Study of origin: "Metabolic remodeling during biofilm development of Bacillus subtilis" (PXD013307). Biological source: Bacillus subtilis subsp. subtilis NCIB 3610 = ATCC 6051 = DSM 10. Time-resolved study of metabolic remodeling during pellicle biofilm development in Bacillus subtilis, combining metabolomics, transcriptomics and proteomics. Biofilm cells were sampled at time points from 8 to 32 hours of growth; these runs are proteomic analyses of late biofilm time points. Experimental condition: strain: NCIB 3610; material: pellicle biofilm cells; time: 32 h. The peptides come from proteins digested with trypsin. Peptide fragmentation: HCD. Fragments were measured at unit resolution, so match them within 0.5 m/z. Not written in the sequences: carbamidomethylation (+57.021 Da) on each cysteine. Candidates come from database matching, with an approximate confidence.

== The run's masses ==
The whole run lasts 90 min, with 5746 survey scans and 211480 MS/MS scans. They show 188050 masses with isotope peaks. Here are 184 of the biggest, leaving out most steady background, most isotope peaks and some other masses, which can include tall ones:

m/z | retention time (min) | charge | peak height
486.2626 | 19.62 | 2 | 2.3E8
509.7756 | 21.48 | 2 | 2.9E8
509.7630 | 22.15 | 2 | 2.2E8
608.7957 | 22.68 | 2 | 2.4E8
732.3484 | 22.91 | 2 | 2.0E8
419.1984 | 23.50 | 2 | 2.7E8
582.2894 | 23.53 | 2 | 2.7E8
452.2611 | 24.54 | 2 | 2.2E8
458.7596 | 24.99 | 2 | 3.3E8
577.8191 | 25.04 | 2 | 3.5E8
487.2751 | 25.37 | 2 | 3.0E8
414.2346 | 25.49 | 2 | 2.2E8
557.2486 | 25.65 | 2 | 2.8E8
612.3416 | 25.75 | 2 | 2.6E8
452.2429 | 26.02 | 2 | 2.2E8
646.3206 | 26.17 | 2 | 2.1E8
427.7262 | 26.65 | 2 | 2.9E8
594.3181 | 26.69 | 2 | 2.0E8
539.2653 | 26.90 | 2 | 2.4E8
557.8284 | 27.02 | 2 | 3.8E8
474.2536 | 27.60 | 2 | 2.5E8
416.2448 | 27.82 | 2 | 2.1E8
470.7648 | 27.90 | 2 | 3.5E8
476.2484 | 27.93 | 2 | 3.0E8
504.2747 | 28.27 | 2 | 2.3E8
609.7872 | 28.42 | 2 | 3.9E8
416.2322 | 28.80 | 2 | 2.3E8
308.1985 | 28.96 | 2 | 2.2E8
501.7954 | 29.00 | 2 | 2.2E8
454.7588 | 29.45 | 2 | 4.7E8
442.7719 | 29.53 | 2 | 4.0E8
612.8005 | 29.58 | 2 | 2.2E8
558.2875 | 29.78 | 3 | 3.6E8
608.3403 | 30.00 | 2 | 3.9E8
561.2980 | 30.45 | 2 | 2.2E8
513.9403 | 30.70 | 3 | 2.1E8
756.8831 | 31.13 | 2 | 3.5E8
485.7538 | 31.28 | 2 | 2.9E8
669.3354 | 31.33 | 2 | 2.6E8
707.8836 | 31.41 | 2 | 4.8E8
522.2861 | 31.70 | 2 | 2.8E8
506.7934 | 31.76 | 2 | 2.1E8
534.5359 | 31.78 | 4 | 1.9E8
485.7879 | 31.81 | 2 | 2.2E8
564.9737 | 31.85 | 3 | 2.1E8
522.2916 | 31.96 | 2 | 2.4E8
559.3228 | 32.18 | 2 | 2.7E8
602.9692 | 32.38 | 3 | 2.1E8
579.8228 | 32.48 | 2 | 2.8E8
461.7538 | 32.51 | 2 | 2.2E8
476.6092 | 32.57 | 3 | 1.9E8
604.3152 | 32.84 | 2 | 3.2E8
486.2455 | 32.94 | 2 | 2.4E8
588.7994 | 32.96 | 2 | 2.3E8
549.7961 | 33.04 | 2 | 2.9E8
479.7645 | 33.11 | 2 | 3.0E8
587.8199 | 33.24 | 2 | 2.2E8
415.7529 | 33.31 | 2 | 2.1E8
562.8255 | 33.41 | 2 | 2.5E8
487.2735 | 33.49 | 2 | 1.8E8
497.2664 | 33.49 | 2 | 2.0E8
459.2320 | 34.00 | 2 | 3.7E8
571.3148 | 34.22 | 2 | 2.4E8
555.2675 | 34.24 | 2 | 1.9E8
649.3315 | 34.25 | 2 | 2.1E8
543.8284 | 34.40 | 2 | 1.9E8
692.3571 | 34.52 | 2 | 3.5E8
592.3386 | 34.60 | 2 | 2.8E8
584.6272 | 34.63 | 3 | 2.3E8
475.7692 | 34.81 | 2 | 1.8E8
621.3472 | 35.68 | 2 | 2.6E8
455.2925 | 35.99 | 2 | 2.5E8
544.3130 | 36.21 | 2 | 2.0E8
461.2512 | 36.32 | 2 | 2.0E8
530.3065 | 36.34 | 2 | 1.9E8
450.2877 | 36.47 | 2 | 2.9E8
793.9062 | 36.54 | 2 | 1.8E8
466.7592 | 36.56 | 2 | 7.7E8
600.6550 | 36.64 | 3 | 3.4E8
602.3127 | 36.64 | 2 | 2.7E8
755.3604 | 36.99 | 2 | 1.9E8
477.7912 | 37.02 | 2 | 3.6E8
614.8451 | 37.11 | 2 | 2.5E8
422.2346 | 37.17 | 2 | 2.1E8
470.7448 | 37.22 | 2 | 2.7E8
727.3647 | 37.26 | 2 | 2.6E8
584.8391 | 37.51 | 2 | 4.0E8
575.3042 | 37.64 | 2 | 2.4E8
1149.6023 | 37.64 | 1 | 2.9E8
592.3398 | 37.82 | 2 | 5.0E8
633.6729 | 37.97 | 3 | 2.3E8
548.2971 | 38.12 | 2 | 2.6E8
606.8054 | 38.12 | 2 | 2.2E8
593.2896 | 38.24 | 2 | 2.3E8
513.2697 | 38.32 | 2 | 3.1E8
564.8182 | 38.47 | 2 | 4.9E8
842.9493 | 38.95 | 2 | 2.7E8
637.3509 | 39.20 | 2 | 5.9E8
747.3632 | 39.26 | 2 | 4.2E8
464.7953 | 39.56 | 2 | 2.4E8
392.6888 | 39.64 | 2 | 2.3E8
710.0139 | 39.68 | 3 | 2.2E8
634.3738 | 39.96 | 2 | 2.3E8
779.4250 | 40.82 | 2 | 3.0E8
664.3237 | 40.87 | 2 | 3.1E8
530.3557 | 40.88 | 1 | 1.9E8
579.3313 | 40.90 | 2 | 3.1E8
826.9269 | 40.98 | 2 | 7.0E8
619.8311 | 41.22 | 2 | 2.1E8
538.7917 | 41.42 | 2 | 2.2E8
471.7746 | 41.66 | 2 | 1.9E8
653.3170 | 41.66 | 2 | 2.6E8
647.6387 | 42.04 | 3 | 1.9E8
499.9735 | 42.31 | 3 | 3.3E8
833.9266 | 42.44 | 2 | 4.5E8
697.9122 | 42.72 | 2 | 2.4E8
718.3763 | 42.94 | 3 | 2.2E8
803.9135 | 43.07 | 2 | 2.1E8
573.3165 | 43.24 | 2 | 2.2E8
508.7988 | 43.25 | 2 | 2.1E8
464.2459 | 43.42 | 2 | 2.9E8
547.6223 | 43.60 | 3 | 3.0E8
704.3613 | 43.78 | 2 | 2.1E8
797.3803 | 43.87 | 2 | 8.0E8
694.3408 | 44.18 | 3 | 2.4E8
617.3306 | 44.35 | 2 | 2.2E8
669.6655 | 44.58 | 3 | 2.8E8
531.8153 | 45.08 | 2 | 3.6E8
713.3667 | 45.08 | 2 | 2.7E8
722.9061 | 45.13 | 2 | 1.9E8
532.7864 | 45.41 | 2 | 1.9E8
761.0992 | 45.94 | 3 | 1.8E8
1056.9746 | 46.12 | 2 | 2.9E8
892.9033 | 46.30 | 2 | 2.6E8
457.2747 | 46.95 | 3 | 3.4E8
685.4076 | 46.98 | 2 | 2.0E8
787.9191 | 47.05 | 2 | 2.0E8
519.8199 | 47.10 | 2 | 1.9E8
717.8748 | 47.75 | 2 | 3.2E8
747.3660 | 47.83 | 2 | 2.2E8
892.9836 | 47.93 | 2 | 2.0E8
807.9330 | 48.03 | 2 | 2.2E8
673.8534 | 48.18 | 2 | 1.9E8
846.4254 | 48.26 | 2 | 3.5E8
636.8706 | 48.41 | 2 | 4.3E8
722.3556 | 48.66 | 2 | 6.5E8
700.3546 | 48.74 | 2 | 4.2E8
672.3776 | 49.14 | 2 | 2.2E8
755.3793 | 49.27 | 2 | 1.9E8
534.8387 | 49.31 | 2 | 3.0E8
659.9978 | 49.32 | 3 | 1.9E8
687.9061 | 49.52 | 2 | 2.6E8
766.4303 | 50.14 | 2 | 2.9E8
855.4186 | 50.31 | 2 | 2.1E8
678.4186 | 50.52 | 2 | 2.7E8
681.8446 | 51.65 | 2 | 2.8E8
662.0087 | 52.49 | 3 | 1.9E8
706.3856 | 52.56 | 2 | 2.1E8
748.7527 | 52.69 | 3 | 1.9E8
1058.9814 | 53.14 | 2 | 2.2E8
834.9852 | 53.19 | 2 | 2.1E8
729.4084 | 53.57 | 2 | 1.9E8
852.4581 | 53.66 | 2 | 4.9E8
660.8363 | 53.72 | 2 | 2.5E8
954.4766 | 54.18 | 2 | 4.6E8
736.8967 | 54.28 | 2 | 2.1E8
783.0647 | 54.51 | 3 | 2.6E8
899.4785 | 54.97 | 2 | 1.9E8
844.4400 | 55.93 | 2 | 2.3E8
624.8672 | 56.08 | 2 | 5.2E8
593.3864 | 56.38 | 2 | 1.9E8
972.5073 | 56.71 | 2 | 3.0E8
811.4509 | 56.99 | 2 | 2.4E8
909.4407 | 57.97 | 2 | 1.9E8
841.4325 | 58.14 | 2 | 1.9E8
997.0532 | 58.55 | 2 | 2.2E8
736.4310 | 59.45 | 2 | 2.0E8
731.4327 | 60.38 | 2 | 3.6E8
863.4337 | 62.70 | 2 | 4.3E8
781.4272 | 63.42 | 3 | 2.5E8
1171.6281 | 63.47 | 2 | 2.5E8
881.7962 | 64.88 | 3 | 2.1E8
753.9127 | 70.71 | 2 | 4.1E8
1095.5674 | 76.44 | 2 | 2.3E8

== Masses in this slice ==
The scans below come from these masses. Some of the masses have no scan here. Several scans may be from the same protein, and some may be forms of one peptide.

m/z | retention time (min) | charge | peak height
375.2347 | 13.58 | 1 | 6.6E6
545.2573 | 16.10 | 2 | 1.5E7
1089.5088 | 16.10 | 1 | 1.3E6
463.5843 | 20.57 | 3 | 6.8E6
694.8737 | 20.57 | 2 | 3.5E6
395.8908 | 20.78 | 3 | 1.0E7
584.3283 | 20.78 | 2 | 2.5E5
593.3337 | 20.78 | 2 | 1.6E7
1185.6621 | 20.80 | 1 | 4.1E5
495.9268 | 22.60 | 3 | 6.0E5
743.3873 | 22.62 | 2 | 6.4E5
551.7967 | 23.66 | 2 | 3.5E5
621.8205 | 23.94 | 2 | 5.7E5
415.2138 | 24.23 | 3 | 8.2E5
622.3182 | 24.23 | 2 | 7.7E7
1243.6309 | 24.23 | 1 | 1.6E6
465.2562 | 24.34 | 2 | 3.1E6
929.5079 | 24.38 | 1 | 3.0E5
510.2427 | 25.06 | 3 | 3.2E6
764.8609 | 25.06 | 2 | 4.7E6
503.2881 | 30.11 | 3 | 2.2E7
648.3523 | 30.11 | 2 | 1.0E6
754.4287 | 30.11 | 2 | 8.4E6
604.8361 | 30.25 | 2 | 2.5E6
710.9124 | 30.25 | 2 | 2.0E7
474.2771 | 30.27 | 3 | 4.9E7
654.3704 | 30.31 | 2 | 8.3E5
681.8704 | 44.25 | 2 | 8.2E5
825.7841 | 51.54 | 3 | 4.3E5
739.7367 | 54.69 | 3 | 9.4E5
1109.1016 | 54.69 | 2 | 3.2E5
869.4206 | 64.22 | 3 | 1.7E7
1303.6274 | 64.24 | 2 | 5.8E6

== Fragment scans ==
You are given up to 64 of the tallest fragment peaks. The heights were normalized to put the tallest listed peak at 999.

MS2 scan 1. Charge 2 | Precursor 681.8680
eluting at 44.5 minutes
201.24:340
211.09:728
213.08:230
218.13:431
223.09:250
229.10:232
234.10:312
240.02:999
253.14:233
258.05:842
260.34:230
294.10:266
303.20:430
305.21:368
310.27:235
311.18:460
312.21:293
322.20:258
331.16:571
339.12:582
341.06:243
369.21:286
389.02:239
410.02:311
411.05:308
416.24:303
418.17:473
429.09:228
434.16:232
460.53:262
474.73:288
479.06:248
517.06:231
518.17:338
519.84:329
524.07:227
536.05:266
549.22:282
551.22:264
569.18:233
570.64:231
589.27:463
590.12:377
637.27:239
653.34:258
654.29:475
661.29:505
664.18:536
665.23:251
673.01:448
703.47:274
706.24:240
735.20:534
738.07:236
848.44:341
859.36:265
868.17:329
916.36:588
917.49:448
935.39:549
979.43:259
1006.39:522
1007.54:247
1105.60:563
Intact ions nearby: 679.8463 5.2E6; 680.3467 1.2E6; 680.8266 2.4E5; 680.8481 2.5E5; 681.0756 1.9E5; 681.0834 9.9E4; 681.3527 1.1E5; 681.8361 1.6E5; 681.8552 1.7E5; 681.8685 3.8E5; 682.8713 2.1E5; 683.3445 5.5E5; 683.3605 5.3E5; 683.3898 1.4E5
Candidate peptides:
1. EQVASLSVMIASK - 0.99
Explained peaks: 234.10 is y2 | 240.02 is b2-H2O | 258.05 is b2 | 305.21 is y3 | 339.12 is b3-H2O | 418.17 is y4 | 549.22 is y5 | 673.01 is p-H2O++ | 735.20 is y7 | 848.44 is y8 | 935.39 is y9 | 1006.39 is y10 | 1007.54 is y10 iso1 | 1105.60 is y11

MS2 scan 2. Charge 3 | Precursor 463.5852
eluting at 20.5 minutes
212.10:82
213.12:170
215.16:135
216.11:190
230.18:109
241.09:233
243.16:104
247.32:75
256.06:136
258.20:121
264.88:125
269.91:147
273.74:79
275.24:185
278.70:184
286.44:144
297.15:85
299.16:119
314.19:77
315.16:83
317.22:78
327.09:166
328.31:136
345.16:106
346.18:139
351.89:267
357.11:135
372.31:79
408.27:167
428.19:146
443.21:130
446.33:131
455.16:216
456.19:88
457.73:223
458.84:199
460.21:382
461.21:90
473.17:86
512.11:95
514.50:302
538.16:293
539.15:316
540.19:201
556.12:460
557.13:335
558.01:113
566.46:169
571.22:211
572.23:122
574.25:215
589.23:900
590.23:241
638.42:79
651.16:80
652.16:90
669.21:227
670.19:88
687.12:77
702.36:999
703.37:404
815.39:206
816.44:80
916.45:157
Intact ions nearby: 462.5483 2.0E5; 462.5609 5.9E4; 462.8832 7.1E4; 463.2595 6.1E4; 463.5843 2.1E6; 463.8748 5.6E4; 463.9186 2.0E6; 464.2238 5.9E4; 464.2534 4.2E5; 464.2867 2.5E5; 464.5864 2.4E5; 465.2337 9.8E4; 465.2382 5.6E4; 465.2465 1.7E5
Candidate peptides:
1. QESQTLIENAKK - 0.99
Explained peaks: 258.20 is b2 or y2-NH3 | 275.24 is y2 | 317.22 is a3 | 327.09 is b3-H2O | 345.16 is b3 | 346.18 is y3 | 351.89 is y6++ | 408.27 is y7++ | 443.21 is y4-NH3 | 455.16 is b4-H2O | 456.19 is b4-H2O iso1 | 457.73 is p-H2O+++ | 460.21 is y4 | 461.21 is y4 iso1 | 473.17 is b4 | 556.12 is b5-H2O | 566.46 is y10++ | 571.22 is y5-H2O | 574.25 is b5 | 589.23 is y5 | 590.23 is y5 iso1 | 687.12 is b6 | 702.36 is y6 | 703.37 is y6 iso1 | 815.39 is y7 | 816.44 is y7 iso1 | 916.45 is y8

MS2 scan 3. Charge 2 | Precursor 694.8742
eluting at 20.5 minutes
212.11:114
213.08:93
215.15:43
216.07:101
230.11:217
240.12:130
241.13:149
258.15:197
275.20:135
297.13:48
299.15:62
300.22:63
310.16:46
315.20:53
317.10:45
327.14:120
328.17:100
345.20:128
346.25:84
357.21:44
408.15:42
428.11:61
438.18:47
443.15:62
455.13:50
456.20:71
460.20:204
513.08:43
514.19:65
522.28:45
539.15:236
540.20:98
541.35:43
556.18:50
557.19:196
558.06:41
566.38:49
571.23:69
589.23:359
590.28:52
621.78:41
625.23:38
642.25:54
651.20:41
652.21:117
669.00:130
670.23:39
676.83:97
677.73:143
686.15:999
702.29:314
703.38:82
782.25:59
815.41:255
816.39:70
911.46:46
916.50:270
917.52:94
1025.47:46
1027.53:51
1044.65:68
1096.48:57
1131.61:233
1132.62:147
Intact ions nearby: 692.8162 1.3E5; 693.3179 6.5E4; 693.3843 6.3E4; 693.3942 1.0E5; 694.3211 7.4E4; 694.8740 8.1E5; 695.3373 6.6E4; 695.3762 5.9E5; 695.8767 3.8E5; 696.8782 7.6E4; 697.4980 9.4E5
The same neutral mass as scan 2, in a different charge state and at about the same time. The peaks in common include that scan's y2, y3, y4, y5, y6, y7, y8 and y10++.
Candidate peptides:
1. QESQTLIENAKK - 0.99
Explained peaks: 230.11 is a2 | 240.12 is b2-H2O | 241.13 is b2-NH3 | 258.15 is b2 or y2-NH3 | 275.20 is y2 | 317.10 is a3 | 327.14 is b3-H2O | 345.20 is b3 | 346.25 is y3 | 443.15 is y4-NH3 | 455.13 is b4-H2O | 456.20 is b4-NH3 | 460.20 is y4 | 556.18 is b5-H2O | 557.19 is b5-NH3 | 558.06 is b5-NH3 iso1 | 566.38 is y10++ | 571.23 is y5-H2O | 589.23 is y5 | 590.28 is y5 iso1 | 686.15 is p-H2O++ | 702.29 is y6 | 703.38 is y6 iso1 | 815.41 is y7 | 816.39 is y7 iso1 | 911.46 is b8-H2O | 916.50 is y8 | 917.52 is y8 iso1 | 1025.47 is b9-H2O | 1027.53 is y9-NH3 | 1044.65 is y9 | 1096.48 is b10-H2O | 1131.61 is y10 | 1132.62 is y10 iso1

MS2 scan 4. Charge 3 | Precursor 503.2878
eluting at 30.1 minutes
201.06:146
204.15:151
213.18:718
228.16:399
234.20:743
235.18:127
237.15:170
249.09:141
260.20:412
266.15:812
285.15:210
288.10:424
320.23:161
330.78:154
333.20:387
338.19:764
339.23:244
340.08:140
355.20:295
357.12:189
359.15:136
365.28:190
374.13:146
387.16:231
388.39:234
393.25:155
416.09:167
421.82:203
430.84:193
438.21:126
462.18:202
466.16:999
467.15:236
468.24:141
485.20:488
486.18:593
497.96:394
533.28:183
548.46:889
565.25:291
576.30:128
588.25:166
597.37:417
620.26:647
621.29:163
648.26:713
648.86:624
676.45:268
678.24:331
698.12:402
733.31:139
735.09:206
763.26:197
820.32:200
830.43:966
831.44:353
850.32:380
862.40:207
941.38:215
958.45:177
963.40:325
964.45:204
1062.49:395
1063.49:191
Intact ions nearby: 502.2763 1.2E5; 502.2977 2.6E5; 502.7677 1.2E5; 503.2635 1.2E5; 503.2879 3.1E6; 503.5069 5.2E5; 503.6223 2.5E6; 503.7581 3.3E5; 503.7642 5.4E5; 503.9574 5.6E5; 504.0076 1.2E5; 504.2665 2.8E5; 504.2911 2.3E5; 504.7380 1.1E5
Candidate peptides:
1. LVTVHQPISAEVKS - 0.99
Explained peaks: 213.18 is b2 | 234.20 is y2 | 333.20 is y3 | 388.39 is b7++ | 462.18 is y4 | 533.28 is y5 | 548.46 is y10++ | 588.25 is b11++ | 620.26 is y6 | 621.29 is y6 iso1 | 648.26 is y12++ | 678.24 is b6 | 698.12 is y13++ | 733.31 is y7 | 830.43 is y8 | 831.44 is y8 iso1 | 958.45 is y9

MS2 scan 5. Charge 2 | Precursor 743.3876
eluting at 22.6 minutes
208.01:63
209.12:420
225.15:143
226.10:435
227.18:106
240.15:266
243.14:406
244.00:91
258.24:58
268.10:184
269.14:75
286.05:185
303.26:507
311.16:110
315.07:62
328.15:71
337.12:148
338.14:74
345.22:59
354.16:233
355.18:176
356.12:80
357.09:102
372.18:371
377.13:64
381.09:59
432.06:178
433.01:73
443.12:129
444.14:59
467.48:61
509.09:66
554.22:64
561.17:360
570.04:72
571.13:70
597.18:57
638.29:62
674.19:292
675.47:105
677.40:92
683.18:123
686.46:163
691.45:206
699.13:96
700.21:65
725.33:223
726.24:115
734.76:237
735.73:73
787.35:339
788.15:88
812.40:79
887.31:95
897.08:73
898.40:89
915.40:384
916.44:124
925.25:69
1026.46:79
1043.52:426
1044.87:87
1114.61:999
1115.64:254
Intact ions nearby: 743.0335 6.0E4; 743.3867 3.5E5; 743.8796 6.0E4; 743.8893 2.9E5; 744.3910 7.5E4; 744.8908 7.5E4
Candidate peptides:
1. NKEAQQLIEEQR - 0.99
Explained peaks: 225.15 is b2-H2O | 226.10 is b2-NH3 | 243.14 is b2 | 286.05 is y2-NH3 | 303.26 is y2 | 354.16 is b3-H2O | 372.18 is b3 | 432.06 is y3 | 443.12 is b4 | 554.22 is b5-NH3 | 561.17 is y4 | 674.19 is y5 | 686.46 is y11++ | 699.13 is b6 | 787.35 is y6 | 788.15 is y6 iso1 | 812.40 is b7 | 898.40 is y7-NH3 | 915.40 is y7 | 916.44 is y7 iso1 | 925.25 is b8 | 1043.52 is y8 | 1114.61 is y9 | 1115.64 is y9 iso1

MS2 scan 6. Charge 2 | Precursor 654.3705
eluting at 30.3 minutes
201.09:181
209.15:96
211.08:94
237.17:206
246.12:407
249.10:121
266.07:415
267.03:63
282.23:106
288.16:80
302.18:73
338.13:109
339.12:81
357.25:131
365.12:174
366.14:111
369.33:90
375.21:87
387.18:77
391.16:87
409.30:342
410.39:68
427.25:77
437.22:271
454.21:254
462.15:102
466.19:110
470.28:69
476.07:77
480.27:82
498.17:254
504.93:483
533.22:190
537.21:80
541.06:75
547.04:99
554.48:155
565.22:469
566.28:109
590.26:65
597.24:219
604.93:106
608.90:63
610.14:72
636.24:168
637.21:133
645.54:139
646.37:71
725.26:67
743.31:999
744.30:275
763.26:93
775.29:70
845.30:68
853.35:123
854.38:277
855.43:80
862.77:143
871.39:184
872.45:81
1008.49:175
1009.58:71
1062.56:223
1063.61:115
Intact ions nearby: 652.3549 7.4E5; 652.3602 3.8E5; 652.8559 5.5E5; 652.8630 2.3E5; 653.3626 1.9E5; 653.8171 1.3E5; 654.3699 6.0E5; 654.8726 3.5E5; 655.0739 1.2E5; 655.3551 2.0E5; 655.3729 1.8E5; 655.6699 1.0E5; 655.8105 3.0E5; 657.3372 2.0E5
Candidate peptides:
1. VTVHQPISAEVK - 0.99
Explained peaks: 201.09 is b2 | 246.12 is y2 | 282.23 is b3-H2O | 375.21 is y3 | 409.30 is a4 | 427.25 is y8-H2O++ | 437.22 is b4 | 504.93 is y9++ | 533.22 is y5 | 537.21 is a5 | 554.48 is y10++ | 565.22 is b5 | 566.28 is b5 iso1 | 604.93 is y11++ | 645.54 is p-H2O++ | 725.26 is y7-H2O | 743.31 is y7 | 744.30 is y7 iso1 | 775.29 is b7 | 845.30 is b8-NH3 | 854.38 is y8-NH3 | 855.43 is y8-NH3 iso1 | 871.39 is y8 | 872.45 is y8 iso1 | 1008.49 is y9 | 1009.58 is y9 iso1 | 1062.56 is b10 | 1063.61 is b10 iso1

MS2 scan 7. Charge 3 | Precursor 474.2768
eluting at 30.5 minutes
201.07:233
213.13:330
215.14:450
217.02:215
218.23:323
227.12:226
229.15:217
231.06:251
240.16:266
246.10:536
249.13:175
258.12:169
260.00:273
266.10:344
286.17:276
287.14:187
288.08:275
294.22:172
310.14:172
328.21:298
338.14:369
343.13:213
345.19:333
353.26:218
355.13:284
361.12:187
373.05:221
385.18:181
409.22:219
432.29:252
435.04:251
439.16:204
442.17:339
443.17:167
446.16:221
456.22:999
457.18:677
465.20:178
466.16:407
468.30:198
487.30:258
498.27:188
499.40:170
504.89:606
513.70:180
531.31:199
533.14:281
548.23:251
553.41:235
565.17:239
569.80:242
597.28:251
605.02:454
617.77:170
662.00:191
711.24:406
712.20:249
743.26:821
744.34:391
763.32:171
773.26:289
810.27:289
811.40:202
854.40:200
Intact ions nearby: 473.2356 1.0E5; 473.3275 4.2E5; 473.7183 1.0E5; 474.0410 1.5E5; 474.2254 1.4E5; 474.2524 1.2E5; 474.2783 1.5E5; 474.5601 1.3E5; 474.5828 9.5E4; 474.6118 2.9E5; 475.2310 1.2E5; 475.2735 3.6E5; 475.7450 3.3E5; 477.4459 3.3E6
Compared with scan 4, the neutral mass is about 87.03 Da lighter. Recurring here: that scan's b2. Moved by the same mass, divided by the ion's charge: that scan's y3 to 246.10 (y2 here), y5 to 446.16 (y4 here), y6 to 533.14 (y5 here), y8 to 743.26 (y7 here), y10++ to 504.89 (y9++ here).
Candidate peptides:
1. LVTVHQPISAEVK - 0.98
Explained peaks: 213.13 is b2 | 246.10 is y2 | 286.17 is a3 | 446.16 is y4 | 468.30 is p-H2O+++ | 504.89 is y9++ | 533.14 is y5 | 605.02 is y11++ | 743.26 is y7 | 744.34 is y7 iso1

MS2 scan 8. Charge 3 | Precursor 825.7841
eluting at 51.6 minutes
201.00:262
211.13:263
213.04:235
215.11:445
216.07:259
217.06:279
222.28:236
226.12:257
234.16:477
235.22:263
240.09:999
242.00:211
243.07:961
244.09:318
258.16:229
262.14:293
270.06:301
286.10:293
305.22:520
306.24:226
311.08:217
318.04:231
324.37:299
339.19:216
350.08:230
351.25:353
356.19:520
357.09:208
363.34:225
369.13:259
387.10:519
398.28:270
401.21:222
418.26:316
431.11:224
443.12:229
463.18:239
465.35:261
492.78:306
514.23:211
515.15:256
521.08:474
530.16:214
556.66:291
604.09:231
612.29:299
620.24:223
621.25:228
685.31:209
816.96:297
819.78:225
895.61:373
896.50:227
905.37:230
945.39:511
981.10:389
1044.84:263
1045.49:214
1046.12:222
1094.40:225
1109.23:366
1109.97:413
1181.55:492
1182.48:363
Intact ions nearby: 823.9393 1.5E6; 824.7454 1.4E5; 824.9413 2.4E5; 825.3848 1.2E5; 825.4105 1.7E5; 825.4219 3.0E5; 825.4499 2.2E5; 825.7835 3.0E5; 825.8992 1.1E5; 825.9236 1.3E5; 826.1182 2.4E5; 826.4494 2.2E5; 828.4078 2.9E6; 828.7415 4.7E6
Candidate peptides:
1. EKEQAVSALREQVASLSVMIASK selected as M+1 - 0.95
Explained peaks: 234.16 is y2 | 240.09 is b2-H2O | 258.16 is b2 | 305.22 is y3 | 369.13 is b3-H2O | 387.10 is b3 | 401.21 is y4-NH3 | 418.26 is y4 | 514.23 is b14+++ | 515.15 is b4 | 612.29 is b11-H2O++ | 621.25 is b11++ | 685.31 is b6 or b12++ | 819.78 is p-H2O+++ | 895.61 is y17++ | 945.39 is y18++ | 1044.84 is y20++ | 1109.23 is y21++

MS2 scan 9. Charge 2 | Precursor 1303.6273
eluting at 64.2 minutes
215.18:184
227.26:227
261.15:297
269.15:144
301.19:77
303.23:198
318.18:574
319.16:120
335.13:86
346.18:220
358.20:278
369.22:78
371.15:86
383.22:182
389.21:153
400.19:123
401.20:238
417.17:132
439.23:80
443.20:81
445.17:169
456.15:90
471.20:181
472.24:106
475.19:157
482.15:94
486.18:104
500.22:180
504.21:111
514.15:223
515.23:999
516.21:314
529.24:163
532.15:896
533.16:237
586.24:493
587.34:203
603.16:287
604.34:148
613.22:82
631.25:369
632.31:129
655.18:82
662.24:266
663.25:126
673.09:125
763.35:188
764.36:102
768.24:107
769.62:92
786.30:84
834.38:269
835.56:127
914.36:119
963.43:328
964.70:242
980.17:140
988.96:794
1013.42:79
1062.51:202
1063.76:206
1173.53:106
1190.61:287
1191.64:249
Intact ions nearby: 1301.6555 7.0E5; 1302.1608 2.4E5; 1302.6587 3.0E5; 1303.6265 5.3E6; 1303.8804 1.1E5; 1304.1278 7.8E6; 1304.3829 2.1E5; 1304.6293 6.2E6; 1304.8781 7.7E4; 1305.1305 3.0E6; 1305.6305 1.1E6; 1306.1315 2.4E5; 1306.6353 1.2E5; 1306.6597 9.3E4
Candidate peptides:
1. DVMEGVPEMLDSIQVEATFPDGVK - 0.99
Explained peaks: 215.18 is b2 | 303.23 is y3 | 318.18 is a3 | 346.18 is b3 | 400.19 is y4-H2O | 401.20 is y4-NH3 | 475.19 is b4 | 504.21 is a5 | 514.15 is b5-H2O | 515.23 is y5 | 516.21 is y5 iso1 | 532.15 is b5 | 533.16 is b5 iso1 | 603.16 is a6 | 613.22 is b6-H2O | 631.25 is b6 | 632.31 is b6 iso1 | 662.24 is y6 | 663.25 is y6 iso1 | 763.35 is y7 | 764.36 is y7 iso1 | 834.38 is y8 | 835.56 is y8 iso1 | 963.43 is y9 | 988.96 is y18++ | 1062.51 is y10 | 1173.53 is y11-NH3 | 1190.61 is y11 | 1191.64 is y11 iso1

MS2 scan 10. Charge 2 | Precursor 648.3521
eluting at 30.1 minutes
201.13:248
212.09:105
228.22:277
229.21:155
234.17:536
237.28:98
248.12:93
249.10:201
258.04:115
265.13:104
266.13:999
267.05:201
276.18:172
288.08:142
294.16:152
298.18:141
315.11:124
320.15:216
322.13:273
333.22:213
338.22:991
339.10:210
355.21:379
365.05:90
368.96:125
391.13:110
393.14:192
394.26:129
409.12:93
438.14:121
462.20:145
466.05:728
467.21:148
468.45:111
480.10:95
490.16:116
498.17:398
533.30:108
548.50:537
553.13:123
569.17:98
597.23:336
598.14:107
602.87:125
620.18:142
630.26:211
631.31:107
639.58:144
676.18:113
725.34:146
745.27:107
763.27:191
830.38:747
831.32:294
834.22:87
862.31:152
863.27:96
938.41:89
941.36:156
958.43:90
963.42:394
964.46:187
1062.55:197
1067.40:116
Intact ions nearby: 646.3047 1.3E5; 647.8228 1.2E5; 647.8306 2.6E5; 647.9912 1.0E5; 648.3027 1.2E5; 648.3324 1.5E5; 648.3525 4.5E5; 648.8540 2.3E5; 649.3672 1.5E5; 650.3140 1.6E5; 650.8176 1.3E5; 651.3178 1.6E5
Compared with scan 4, this peptide measures about 212.15 Da lighter. The two peak together, so the shorter may have broken off the longer in the ion source. Shared peaks include that scan's y2, y3, y4, y5, y6, y8, y9 and y10++. Moved by the same mass: scan 4's b6 to 466.05 (b4 here).
Candidate peptides:
1. TVHQPISAEVKS - 0.99
Explained peaks: 201.13 is b2 | 234.17 is y2 | 320.15 is b3-H2O | 333.22 is y3 | 338.22 is b3 | 462.20 is y4 | 466.05 is b4 | 467.21 is b4 iso1 | 533.30 is y5 | 548.50 is y10++ | 620.18 is y6 | 639.58 is p-H2O++ | 830.38 is y8 | 831.32 is y8 iso1 | 958.43 is y9 | 963.42 is b9 | 964.46 is b9 iso1 | 1062.55 is b10

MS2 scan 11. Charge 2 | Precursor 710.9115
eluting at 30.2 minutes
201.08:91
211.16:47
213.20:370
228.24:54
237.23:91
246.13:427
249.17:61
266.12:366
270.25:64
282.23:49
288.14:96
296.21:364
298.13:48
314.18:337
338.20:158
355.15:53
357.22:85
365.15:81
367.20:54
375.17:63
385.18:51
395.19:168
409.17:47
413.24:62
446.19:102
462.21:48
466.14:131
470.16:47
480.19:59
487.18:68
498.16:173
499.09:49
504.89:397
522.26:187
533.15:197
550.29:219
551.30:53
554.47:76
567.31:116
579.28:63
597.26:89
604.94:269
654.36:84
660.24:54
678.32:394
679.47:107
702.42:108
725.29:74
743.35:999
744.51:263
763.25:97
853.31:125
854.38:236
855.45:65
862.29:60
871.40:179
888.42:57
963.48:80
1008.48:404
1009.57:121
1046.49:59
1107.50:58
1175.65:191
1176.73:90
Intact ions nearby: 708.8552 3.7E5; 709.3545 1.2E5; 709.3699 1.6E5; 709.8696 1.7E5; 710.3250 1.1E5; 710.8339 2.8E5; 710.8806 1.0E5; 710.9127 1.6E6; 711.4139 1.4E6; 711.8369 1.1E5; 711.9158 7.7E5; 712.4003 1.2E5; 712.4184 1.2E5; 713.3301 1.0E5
Same neutral mass as scan 7, at another charge and at about the same time. The peaks in common include that scan's b2, y2, y4, y5, y7, y9++ and y11++.
Candidate peptides:
1. LVTVHQPISAEVK - 0.99
Explained peaks: 213.20 is b2 | 228.24 is y2-H2O | 246.13 is y2 | 296.21 is b3-H2O | 314.18 is b3 | 357.22 is y3-H2O | 375.17 is y3 | 385.18 is a4 | 395.19 is b4-H2O | 413.24 is b4 | 446.19 is y4 | 504.89 is y9++ | 522.26 is a5 | 533.15 is y5 | 550.29 is b5 | 551.30 is b5 iso1 | 554.47 is y10++ | 604.94 is y11++ | 654.36 is y12++ | 660.24 is b6-H2O | 678.32 is b6 | 679.47 is b6 iso1 | 725.29 is y7-H2O | 743.35 is y7 | 744.51 is y7 iso1 | 854.38 is y8-NH3 | 855.45 is y8-NH3 iso1 | 871.40 is y8 | 888.42 is b8 | 1008.48 is y9 | 1009.57 is y9 iso1 | 1046.49 is b10 | 1107.50 is y10 | 1175.65 is b11 | 1176.73 is b11 iso1

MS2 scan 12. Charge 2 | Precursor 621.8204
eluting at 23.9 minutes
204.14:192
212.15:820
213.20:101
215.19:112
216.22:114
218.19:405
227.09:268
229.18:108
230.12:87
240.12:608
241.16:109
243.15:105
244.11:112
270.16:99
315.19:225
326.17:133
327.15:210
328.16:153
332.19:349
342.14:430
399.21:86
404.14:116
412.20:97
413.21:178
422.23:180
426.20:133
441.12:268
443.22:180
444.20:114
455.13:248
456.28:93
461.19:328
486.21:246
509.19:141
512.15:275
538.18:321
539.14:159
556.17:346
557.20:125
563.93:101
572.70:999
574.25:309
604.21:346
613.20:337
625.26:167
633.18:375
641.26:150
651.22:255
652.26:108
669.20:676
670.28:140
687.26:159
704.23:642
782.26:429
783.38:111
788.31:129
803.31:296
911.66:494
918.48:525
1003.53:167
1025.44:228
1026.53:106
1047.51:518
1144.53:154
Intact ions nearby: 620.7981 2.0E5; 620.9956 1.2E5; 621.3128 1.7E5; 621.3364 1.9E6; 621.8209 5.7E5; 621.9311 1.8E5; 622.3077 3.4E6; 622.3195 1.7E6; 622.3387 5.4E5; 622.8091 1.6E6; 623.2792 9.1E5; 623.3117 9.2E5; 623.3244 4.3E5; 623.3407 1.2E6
Candidate peptides:
1. QE(-h2o)SQTLIENAK - 0.50
2. QES(-h2o)QTLIENAK - 0.20
3. QESQT(-h2o)LIENAK - 0.10
The site of the modification is ambiguous.
Explained peaks, taking the likeliest candidate: 212.15 is a2 | 218.19 is y2 | 240.12 is b2 | 315.19 is y3-NH3 | 327.15 is b3 | 332.19 is y3 | 443.22 is y4-H2O | 455.13 is b4 | 456.28 is b4 iso1 | 461.19 is y4 | 538.18 is b5-H2O | 556.17 is b5 | 557.20 is b5 iso1 | 574.25 is y5 | 613.20 is p-H2O++ | 651.22 is b6-H2O | 669.20 is b6 | 670.28 is b6 iso1 | 687.26 is y6 | 782.26 is b7 | 783.38 is b7 iso1 | 788.31 is y7 | 1003.53 is y9 | 1025.44 is b9 | 1026.53 is b9 iso1

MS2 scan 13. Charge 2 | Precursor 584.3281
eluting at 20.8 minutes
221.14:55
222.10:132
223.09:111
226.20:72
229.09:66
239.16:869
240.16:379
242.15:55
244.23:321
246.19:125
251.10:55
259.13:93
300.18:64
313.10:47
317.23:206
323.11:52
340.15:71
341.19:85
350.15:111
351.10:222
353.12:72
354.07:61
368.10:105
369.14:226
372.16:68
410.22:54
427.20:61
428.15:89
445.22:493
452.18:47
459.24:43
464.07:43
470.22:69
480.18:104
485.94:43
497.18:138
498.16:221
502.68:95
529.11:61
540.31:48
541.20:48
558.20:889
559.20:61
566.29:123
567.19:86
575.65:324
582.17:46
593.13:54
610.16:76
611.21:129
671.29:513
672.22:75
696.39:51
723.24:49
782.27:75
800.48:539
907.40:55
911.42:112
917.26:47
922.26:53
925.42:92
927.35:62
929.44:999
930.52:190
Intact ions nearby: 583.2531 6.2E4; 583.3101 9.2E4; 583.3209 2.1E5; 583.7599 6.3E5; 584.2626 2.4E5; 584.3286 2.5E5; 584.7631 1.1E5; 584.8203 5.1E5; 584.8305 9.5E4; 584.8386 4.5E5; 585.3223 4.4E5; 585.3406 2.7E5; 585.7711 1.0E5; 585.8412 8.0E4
Candidate peptides: unknown

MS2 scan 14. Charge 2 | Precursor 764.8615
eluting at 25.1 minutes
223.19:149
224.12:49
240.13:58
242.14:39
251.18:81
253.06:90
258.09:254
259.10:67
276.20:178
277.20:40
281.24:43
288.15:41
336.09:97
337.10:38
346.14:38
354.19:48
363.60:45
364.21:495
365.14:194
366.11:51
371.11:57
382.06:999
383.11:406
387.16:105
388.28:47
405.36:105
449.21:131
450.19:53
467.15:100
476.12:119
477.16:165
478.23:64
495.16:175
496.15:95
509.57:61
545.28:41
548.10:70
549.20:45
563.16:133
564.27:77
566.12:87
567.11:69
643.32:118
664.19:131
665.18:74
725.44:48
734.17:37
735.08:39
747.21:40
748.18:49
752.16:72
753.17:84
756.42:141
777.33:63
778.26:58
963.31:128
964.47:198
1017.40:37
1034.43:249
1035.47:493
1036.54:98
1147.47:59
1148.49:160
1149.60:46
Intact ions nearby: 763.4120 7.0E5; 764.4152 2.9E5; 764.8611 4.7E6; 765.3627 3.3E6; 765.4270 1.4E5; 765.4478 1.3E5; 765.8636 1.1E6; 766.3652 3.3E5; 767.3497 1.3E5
Candidate peptides:
1. EDHIAGEITSAEEK - 0.99
Explained peaks: 258.09 is y2-H2O | 276.20 is y2 | 354.19 is a3 | 364.21 is b3-H2O | 382.06 is b3 | 387.16 is y3-H2O | 467.15 is a4 | 476.12 is y4 | 477.16 is b4-H2O | 478.23 is b4-H2O iso1 | 495.16 is b4 | 545.28 is y5-H2O | 548.10 is b5-H2O | 563.16 is y5 | 566.12 is b5 | 664.19 is y6 | 665.18 is y6 iso1 | 734.17 is b7-H2O | 752.16 is b7 | 777.33 is y7 | 963.31 is y9 | 1017.40 is y10-NH3 | 1034.43 is y10 | 1035.47 is b10-H2O | 1036.54 is b10-H2O iso1 | 1147.47 is y11

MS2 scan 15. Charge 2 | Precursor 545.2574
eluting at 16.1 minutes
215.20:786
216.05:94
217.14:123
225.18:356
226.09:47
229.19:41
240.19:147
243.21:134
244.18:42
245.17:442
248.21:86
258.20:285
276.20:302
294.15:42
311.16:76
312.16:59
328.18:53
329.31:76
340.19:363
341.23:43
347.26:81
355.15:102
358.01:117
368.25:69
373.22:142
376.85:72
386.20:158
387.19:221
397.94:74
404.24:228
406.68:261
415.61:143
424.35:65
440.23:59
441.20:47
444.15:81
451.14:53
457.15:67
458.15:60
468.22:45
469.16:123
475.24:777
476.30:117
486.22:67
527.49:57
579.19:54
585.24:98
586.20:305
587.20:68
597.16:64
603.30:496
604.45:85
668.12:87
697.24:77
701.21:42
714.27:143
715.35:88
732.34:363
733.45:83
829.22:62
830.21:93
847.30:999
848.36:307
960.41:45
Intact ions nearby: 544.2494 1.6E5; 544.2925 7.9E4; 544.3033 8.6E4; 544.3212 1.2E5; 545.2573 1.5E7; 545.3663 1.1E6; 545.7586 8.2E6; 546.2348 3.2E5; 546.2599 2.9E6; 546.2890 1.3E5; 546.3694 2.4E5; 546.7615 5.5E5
Candidate peptides:
1. ELDEQAQEK - 0.99
Explained peaks: 215.20 is a2 | 225.18 is b2-H2O | 243.21 is b2 | 258.20 is y2-H2O | 276.20 is y2 | 340.19 is b3-H2O | 386.20 is y3-H2O | 387.19 is y3-NH3 | 404.24 is y3 | 424.35 is y7++ | 457.15 is y4-H2O | 469.16 is b4-H2O | 475.24 is y4 | 476.30 is y4 iso1 | 585.24 is y5-H2O | 597.16 is b5-H2O | 603.30 is y5 | 604.45 is y5 iso1 | 732.34 is y6 | 733.45 is y6 iso1 | 847.30 is y7 | 848.36 is y7 iso1 | 960.41 is y8

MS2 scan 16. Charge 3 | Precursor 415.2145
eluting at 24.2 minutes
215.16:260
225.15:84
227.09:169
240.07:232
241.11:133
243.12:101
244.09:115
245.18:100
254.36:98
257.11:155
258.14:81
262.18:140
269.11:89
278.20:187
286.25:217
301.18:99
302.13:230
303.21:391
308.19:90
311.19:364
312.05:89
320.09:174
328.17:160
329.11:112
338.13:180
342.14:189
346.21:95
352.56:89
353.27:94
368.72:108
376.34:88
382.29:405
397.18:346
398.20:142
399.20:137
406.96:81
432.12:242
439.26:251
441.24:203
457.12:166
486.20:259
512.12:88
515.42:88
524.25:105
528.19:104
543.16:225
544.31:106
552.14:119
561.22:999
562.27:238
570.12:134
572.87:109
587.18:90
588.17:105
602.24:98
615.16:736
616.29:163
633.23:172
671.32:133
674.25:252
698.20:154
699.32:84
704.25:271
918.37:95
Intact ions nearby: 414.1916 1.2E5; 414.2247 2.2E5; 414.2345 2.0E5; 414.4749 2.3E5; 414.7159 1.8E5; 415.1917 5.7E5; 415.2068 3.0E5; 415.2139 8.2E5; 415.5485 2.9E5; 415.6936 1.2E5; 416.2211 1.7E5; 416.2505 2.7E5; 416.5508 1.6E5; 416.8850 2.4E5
Compared with scan 5, the neutral mass is about 242.14 Da lighter. Recurring here: scan 5's y2, y3, y4 and y5. Shifted by that mass: scan 5's b6 to 457.12 (b4 here).
Candidate peptides:
1. EAQQLIEEQR - 0.98
Explained peaks: 303.21 is y2 | 342.14 is b6++ | 432.12 is y3 | 457.12 is b4 | 543.16 is y4-H2O | 544.31 is y4-H2O iso1 | 561.22 is y4 | 562.27 is y4 iso1 | 674.25 is y5

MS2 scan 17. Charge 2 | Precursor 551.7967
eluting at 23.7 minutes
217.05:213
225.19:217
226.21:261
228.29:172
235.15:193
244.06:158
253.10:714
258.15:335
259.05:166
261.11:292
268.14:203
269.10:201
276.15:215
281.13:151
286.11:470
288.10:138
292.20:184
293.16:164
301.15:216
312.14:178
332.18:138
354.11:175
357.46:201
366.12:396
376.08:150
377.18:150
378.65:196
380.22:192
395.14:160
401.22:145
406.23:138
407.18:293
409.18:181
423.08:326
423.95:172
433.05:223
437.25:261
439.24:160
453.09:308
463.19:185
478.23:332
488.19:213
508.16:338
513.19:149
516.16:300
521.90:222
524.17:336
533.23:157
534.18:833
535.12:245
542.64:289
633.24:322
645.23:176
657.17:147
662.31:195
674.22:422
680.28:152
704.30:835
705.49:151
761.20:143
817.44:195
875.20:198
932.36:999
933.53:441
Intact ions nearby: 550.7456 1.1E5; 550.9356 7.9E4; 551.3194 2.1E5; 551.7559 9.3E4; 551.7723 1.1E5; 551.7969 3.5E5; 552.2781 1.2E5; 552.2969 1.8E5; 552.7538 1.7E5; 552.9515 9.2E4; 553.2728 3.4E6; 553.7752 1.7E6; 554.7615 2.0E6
Candidate peptides:
1. NGNIASLGTQK - 0.45
Explained peaks: 258.15 is a3 | 268.14 is b3-H2O | 286.11 is b3 | 376.08 is y3 | 409.18 is y8++ | 433.05 is y4 | 542.64 is p-H2O++ | 633.24 is y6 | 704.30 is y7 | 705.49 is y7 iso1 | 817.44 is y8

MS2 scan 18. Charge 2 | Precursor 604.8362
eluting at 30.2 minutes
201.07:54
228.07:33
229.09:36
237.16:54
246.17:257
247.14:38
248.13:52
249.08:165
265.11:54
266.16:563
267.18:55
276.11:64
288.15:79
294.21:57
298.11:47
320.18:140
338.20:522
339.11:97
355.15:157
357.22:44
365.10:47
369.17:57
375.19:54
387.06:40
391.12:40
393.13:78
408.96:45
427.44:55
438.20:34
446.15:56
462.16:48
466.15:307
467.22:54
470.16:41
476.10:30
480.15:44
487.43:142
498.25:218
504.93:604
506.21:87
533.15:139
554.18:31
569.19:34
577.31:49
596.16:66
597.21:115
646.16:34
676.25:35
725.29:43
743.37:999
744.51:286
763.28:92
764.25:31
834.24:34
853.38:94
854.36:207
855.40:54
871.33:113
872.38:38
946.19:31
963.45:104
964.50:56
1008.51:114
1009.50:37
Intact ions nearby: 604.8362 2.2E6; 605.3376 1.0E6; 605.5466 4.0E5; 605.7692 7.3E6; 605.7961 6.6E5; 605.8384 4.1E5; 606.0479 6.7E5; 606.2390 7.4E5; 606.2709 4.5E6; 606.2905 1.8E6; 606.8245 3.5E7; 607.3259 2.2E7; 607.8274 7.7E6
Relative to scan 10, this peptide measures about 87.03 Da lighter. Shared peaks include that scan's b2, b3, b4 and b9. Moved by the same mass: scan 10's y3 to 246.17 (y2 here), y4 to 375.19 (y3 here), y5 to 446.15 (y4 here), y6 to 533.15 (y5 here), y8 to 743.37 (y7 here).
Candidate peptides:
1. TVHQPISAEVK - 0.99
Explained peaks: 201.07 is b2 | 228.07 is y2-H2O | 229.09 is y2-NH3 | 246.17 is y2 | 320.18 is b3-H2O | 338.20 is b3 | 357.22 is y3-H2O | 375.19 is y3 | 438.20 is a4 | 446.15 is y4 | 466.15 is b4 | 467.22 is b4 iso1 | 504.93 is y9++ | 533.15 is y5 | 676.25 is b6 | 725.29 is y7-H2O | 743.37 is y7 | 744.51 is y7 iso1 | 763.28 is b7 | 764.25 is b7 iso1 | 853.38 is y8-H2O | 854.36 is y8-NH3 | 855.40 is y8-NH3 iso1 | 871.33 is y8 | 872.38 is y8 iso1 | 963.45 is b9 | 964.50 is b9 iso1 | 1008.51 is y9 | 1009.50 is y9 iso1

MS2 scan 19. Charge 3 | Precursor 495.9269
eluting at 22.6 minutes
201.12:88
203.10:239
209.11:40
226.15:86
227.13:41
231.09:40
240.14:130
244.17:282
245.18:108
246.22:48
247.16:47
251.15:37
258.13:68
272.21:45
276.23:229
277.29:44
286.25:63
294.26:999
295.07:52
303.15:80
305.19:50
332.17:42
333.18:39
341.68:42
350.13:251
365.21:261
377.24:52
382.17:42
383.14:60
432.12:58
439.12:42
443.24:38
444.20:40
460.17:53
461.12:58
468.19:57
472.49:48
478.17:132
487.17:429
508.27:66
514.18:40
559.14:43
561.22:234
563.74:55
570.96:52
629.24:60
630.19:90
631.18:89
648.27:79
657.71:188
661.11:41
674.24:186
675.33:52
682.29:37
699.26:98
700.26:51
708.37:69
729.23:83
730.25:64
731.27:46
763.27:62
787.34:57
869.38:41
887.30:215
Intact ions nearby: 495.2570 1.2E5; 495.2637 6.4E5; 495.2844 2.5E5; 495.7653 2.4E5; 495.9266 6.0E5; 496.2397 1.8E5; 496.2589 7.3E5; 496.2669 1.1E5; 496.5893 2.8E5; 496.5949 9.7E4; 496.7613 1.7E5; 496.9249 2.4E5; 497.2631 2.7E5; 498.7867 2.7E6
Same neutral mass as scan 5, at another charge and at about the same time. Recurring here: that scan's b4, b6, y2, y3, y4, y5 and y6.
Candidate peptides:
1. NKEAQQLIEEQR - 0.99
Explained peaks: 226.15 is b2-NH3 | 303.15 is y2 | 350.13 is b6++ | 432.12 is y3 | 443.24 is b4 | 561.22 is y4 | 674.24 is y5 | 675.33 is y5 iso1 | 699.26 is b6 | 700.26 is b6 iso1 | 787.34 is y6

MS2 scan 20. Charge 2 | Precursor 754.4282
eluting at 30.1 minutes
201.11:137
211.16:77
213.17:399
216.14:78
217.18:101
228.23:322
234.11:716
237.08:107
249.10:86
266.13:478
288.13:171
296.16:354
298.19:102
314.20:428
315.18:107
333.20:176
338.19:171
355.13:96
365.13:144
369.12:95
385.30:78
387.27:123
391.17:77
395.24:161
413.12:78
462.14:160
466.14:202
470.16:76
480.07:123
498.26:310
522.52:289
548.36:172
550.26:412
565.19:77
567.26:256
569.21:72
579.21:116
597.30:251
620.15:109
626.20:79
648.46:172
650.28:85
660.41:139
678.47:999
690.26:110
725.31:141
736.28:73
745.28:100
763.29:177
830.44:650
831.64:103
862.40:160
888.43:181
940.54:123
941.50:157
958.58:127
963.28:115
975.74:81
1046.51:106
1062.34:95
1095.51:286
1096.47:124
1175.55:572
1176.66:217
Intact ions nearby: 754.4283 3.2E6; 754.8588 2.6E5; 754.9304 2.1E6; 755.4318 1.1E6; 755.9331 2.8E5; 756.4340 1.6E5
Same neutral mass as scan 4, in a different charge state and at about the same time. The peaks in common include that scan's y2, y3, y4, y6, y8, y9, y10++ and y12++.
Candidate peptides:
1. LVTVHQPISAEVKS - 0.99
Explained peaks: 213.17 is b2 | 216.14 is y2-H2O | 234.11 is y2 | 296.16 is b3-H2O | 314.20 is b3 | 333.20 is y3 | 385.30 is a4 | 395.24 is b4-H2O | 413.12 is b4 | 462.14 is y4 | 548.36 is y10++ | 550.26 is b5 | 620.15 is y6 | 648.46 is y12++ | 650.28 is a6 | 660.41 is b6-H2O | 678.47 is b6 | 745.28 is p-H2O++ | 830.44 is y8 | 888.43 is b8 | 941.50 is y9-NH3 | 958.58 is y9 | 1046.51 is b10 | 1095.51 is y10 | 1096.47 is y10 iso1 | 1175.55 is b11 | 1176.66 is b11 iso1

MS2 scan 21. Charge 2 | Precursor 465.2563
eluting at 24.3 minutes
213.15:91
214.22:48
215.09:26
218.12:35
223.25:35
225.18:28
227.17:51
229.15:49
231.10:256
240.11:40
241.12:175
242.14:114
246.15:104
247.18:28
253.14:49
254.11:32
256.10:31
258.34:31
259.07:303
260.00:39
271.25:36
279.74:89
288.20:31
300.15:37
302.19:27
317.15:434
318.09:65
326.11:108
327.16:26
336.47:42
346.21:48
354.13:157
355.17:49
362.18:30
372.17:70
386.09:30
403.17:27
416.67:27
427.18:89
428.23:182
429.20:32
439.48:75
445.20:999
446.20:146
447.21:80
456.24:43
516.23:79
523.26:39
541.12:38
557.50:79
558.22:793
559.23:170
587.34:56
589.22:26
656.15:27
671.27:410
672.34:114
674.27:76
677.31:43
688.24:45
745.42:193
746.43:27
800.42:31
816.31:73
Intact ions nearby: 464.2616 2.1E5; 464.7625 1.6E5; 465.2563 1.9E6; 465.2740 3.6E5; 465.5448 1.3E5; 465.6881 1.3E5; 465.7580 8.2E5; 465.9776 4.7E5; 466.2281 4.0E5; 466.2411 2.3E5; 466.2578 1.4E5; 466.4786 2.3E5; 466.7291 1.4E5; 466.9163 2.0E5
Candidate peptides:
1. EEIIQAAR - 0.99
Explained peaks: 231.10 is a2 | 241.12 is b2-H2O | 246.15 is y2 | 259.07 is b2 | 279.74 is y5++ | 300.15 is y3-NH3 | 317.15 is y3 | 354.13 is b3-H2O | 355.17 is b3-H2O iso1 | 372.17 is b3 | 427.18 is y4-H2O | 428.23 is y4-NH3 | 429.20 is y4-NH3 iso1 | 445.20 is y4 | 446.20 is y4 iso1 | 558.22 is y5 | 559.23 is y5 iso1 | 671.27 is y6 | 672.34 is y6 iso1 | 800.42 is y7

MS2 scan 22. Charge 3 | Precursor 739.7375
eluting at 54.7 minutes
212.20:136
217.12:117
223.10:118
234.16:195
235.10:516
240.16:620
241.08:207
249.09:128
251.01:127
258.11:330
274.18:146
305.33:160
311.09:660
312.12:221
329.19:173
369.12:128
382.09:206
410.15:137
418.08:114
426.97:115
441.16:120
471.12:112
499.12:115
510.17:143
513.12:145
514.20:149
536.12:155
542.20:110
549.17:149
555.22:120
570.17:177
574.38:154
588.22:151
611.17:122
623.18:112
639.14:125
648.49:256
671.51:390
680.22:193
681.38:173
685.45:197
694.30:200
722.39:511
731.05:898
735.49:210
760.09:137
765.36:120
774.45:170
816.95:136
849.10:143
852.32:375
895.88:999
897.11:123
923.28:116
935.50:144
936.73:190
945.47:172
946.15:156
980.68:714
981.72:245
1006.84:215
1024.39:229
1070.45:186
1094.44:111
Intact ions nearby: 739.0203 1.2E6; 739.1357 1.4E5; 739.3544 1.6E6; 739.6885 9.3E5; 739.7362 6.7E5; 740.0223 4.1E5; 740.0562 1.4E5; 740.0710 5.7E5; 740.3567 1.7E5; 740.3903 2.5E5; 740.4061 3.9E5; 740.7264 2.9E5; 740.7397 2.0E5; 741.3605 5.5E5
Compared with scan 1, this peptide measures about 854.47 Da heavier. Shared peaks include that scan's b2, y2, y3, y7 and y9.
Candidate peptides:
1. EQAVSALREQVASLSVMIASK - 0.99
Explained peaks: 234.16 is y2 | 240.16 is b2-H2O | 258.11 is b2 | 305.33 is y3 | 329.19 is b3 | 648.49 is y6 | 685.45 is b13++ | 735.49 is y7 | 760.09 is y14++ | 852.32 is y16++ | 895.88 is y17++ | 935.50 is y9 | 945.47 is y18++ | 980.68 is y19++

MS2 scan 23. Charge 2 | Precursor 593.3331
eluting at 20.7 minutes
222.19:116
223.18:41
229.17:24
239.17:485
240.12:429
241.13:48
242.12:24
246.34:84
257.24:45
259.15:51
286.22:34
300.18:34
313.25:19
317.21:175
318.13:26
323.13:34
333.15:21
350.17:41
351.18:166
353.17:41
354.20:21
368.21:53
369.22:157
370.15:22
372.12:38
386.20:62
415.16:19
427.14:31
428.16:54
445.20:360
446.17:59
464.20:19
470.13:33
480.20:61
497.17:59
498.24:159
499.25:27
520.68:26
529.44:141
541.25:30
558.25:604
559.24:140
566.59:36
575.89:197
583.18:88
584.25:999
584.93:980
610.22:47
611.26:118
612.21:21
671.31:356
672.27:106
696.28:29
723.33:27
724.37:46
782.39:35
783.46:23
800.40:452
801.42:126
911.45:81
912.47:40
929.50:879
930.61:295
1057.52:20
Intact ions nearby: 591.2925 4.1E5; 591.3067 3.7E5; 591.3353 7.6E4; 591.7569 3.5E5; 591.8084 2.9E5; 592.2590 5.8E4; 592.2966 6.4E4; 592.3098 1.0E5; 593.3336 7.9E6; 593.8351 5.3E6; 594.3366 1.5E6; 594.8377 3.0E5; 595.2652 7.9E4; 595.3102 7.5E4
Relative to scan 21, the neutral mass is about 256.15 Da heavier. Shared peaks include that scan's y3, y4, y5, y6 and y7.
Candidate peptides:
1. QKEEIIQAAR - 0.99
Explained peaks: 239.17 is b2-H2O | 257.24 is b2 | 300.18 is y3-NH3 | 317.21 is y3 | 368.21 is b3-H2O | 369.22 is b3-NH3 | 370.15 is b3-NH3 iso1 | 386.20 is b3 | 427.14 is y4-H2O | 428.16 is y4-NH3 | 445.20 is y4 | 446.17 is y4 iso1 | 497.17 is b4-H2O | 498.24 is b4-NH3 | 499.25 is b4-NH3 iso1 | 529.44 is y9++ | 541.25 is y5-NH3 | 558.25 is y5 | 559.24 is y5 iso1 | 584.25 is p-H2O++ | 610.22 is b5-H2O | 611.26 is b5-NH3 | 612.21 is b5-NH3 iso1 | 671.31 is y6 | 672.27 is y6 iso1 | 723.33 is b6-H2O | 724.37 is b6-NH3 | 782.39 is y7-H2O | 800.40 is y7 | 801.42 is y7 iso1 | 911.45 is y8-H2O | 929.50 is y8 | 930.61 is y8 iso1 | 1057.52 is y9

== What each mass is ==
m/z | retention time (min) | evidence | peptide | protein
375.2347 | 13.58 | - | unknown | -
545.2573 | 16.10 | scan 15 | ELDEQAQEK | atpF
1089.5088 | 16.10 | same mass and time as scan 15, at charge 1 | ELDEQAQEK | atpF
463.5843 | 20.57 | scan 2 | QESQTLIENAKK | atpF
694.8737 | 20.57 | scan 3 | QESQTLIENAKK | atpF
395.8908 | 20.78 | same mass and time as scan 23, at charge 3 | QKEEIIQAAR | atpF
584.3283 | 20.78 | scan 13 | unknown | -
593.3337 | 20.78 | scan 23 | QKEEIIQAAR | atpF
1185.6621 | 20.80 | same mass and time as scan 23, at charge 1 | QKEEIIQAAR | atpF
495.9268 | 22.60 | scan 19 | NKEAQQLIEEQR | atpF
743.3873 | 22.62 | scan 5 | NKEAQQLIEEQR | atpF
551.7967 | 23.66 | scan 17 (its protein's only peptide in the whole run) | NGNIASLGTQK (only a guess) | gntP, if the peptide is right (rests on one peptide)
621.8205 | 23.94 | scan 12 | QE(-h2o)SQTLIENAK (site uncertain) | atpF
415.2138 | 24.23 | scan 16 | EAQQLIEEQR | atpF
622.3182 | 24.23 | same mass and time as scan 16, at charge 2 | EAQQLIEEQR | atpF
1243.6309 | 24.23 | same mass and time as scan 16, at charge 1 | EAQQLIEEQR | atpF
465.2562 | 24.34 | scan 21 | EEIIQAAR | atpF
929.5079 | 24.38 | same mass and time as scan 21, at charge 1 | EEIIQAAR | atpF
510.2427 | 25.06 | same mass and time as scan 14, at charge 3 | EDHIAGEITSAEEK | atpF
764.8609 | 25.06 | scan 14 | EDHIAGEITSAEEK | atpF
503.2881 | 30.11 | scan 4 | LVTVHQPISAEVKS | ureA
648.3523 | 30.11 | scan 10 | TVHQPISAEVKS | ureA
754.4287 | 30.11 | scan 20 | LVTVHQPISAEVKS | ureA
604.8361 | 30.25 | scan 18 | TVHQPISAEVK | ureA
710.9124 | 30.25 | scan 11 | LVTVHQPISAEVK | ureA
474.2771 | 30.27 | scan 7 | LVTVHQPISAEVK | ureA
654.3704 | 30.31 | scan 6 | VTVHQPISAEVK | ureA
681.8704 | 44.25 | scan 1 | EQVASLSVMIASK | atpF
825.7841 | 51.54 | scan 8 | EKEQAVSALREQVASLSVMIASK selected as M+1 | atpF
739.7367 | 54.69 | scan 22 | EQAVSALREQVASLSVMIASK | atpF
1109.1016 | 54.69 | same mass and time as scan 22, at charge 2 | EQAVSALREQVASLSVMIASK | atpF
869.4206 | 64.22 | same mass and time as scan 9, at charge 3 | DVMEGVPEMLDSIQVEATFPDGVK | ureA
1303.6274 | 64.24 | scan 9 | DVMEGVPEMLDSIQVEATFPDGVK | ureA

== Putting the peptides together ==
- Scans 1, 2, 3, 5, 8, 12, 14, 15, 16, 19, 21, 22 and 23: 11 peptides of ATP synthase subunit b (atpF, P37814). These scans cover residues 47-72, 80-91, 96-105, 122-144 and 149-157 of its 170 residues.
- Scans 4, 6, 7, 9, 10, 11, 18 and 20: 6 peptides of Urease subunit gamma (ureA, P75030). These scans cover residues 68-105 of its 105 residues.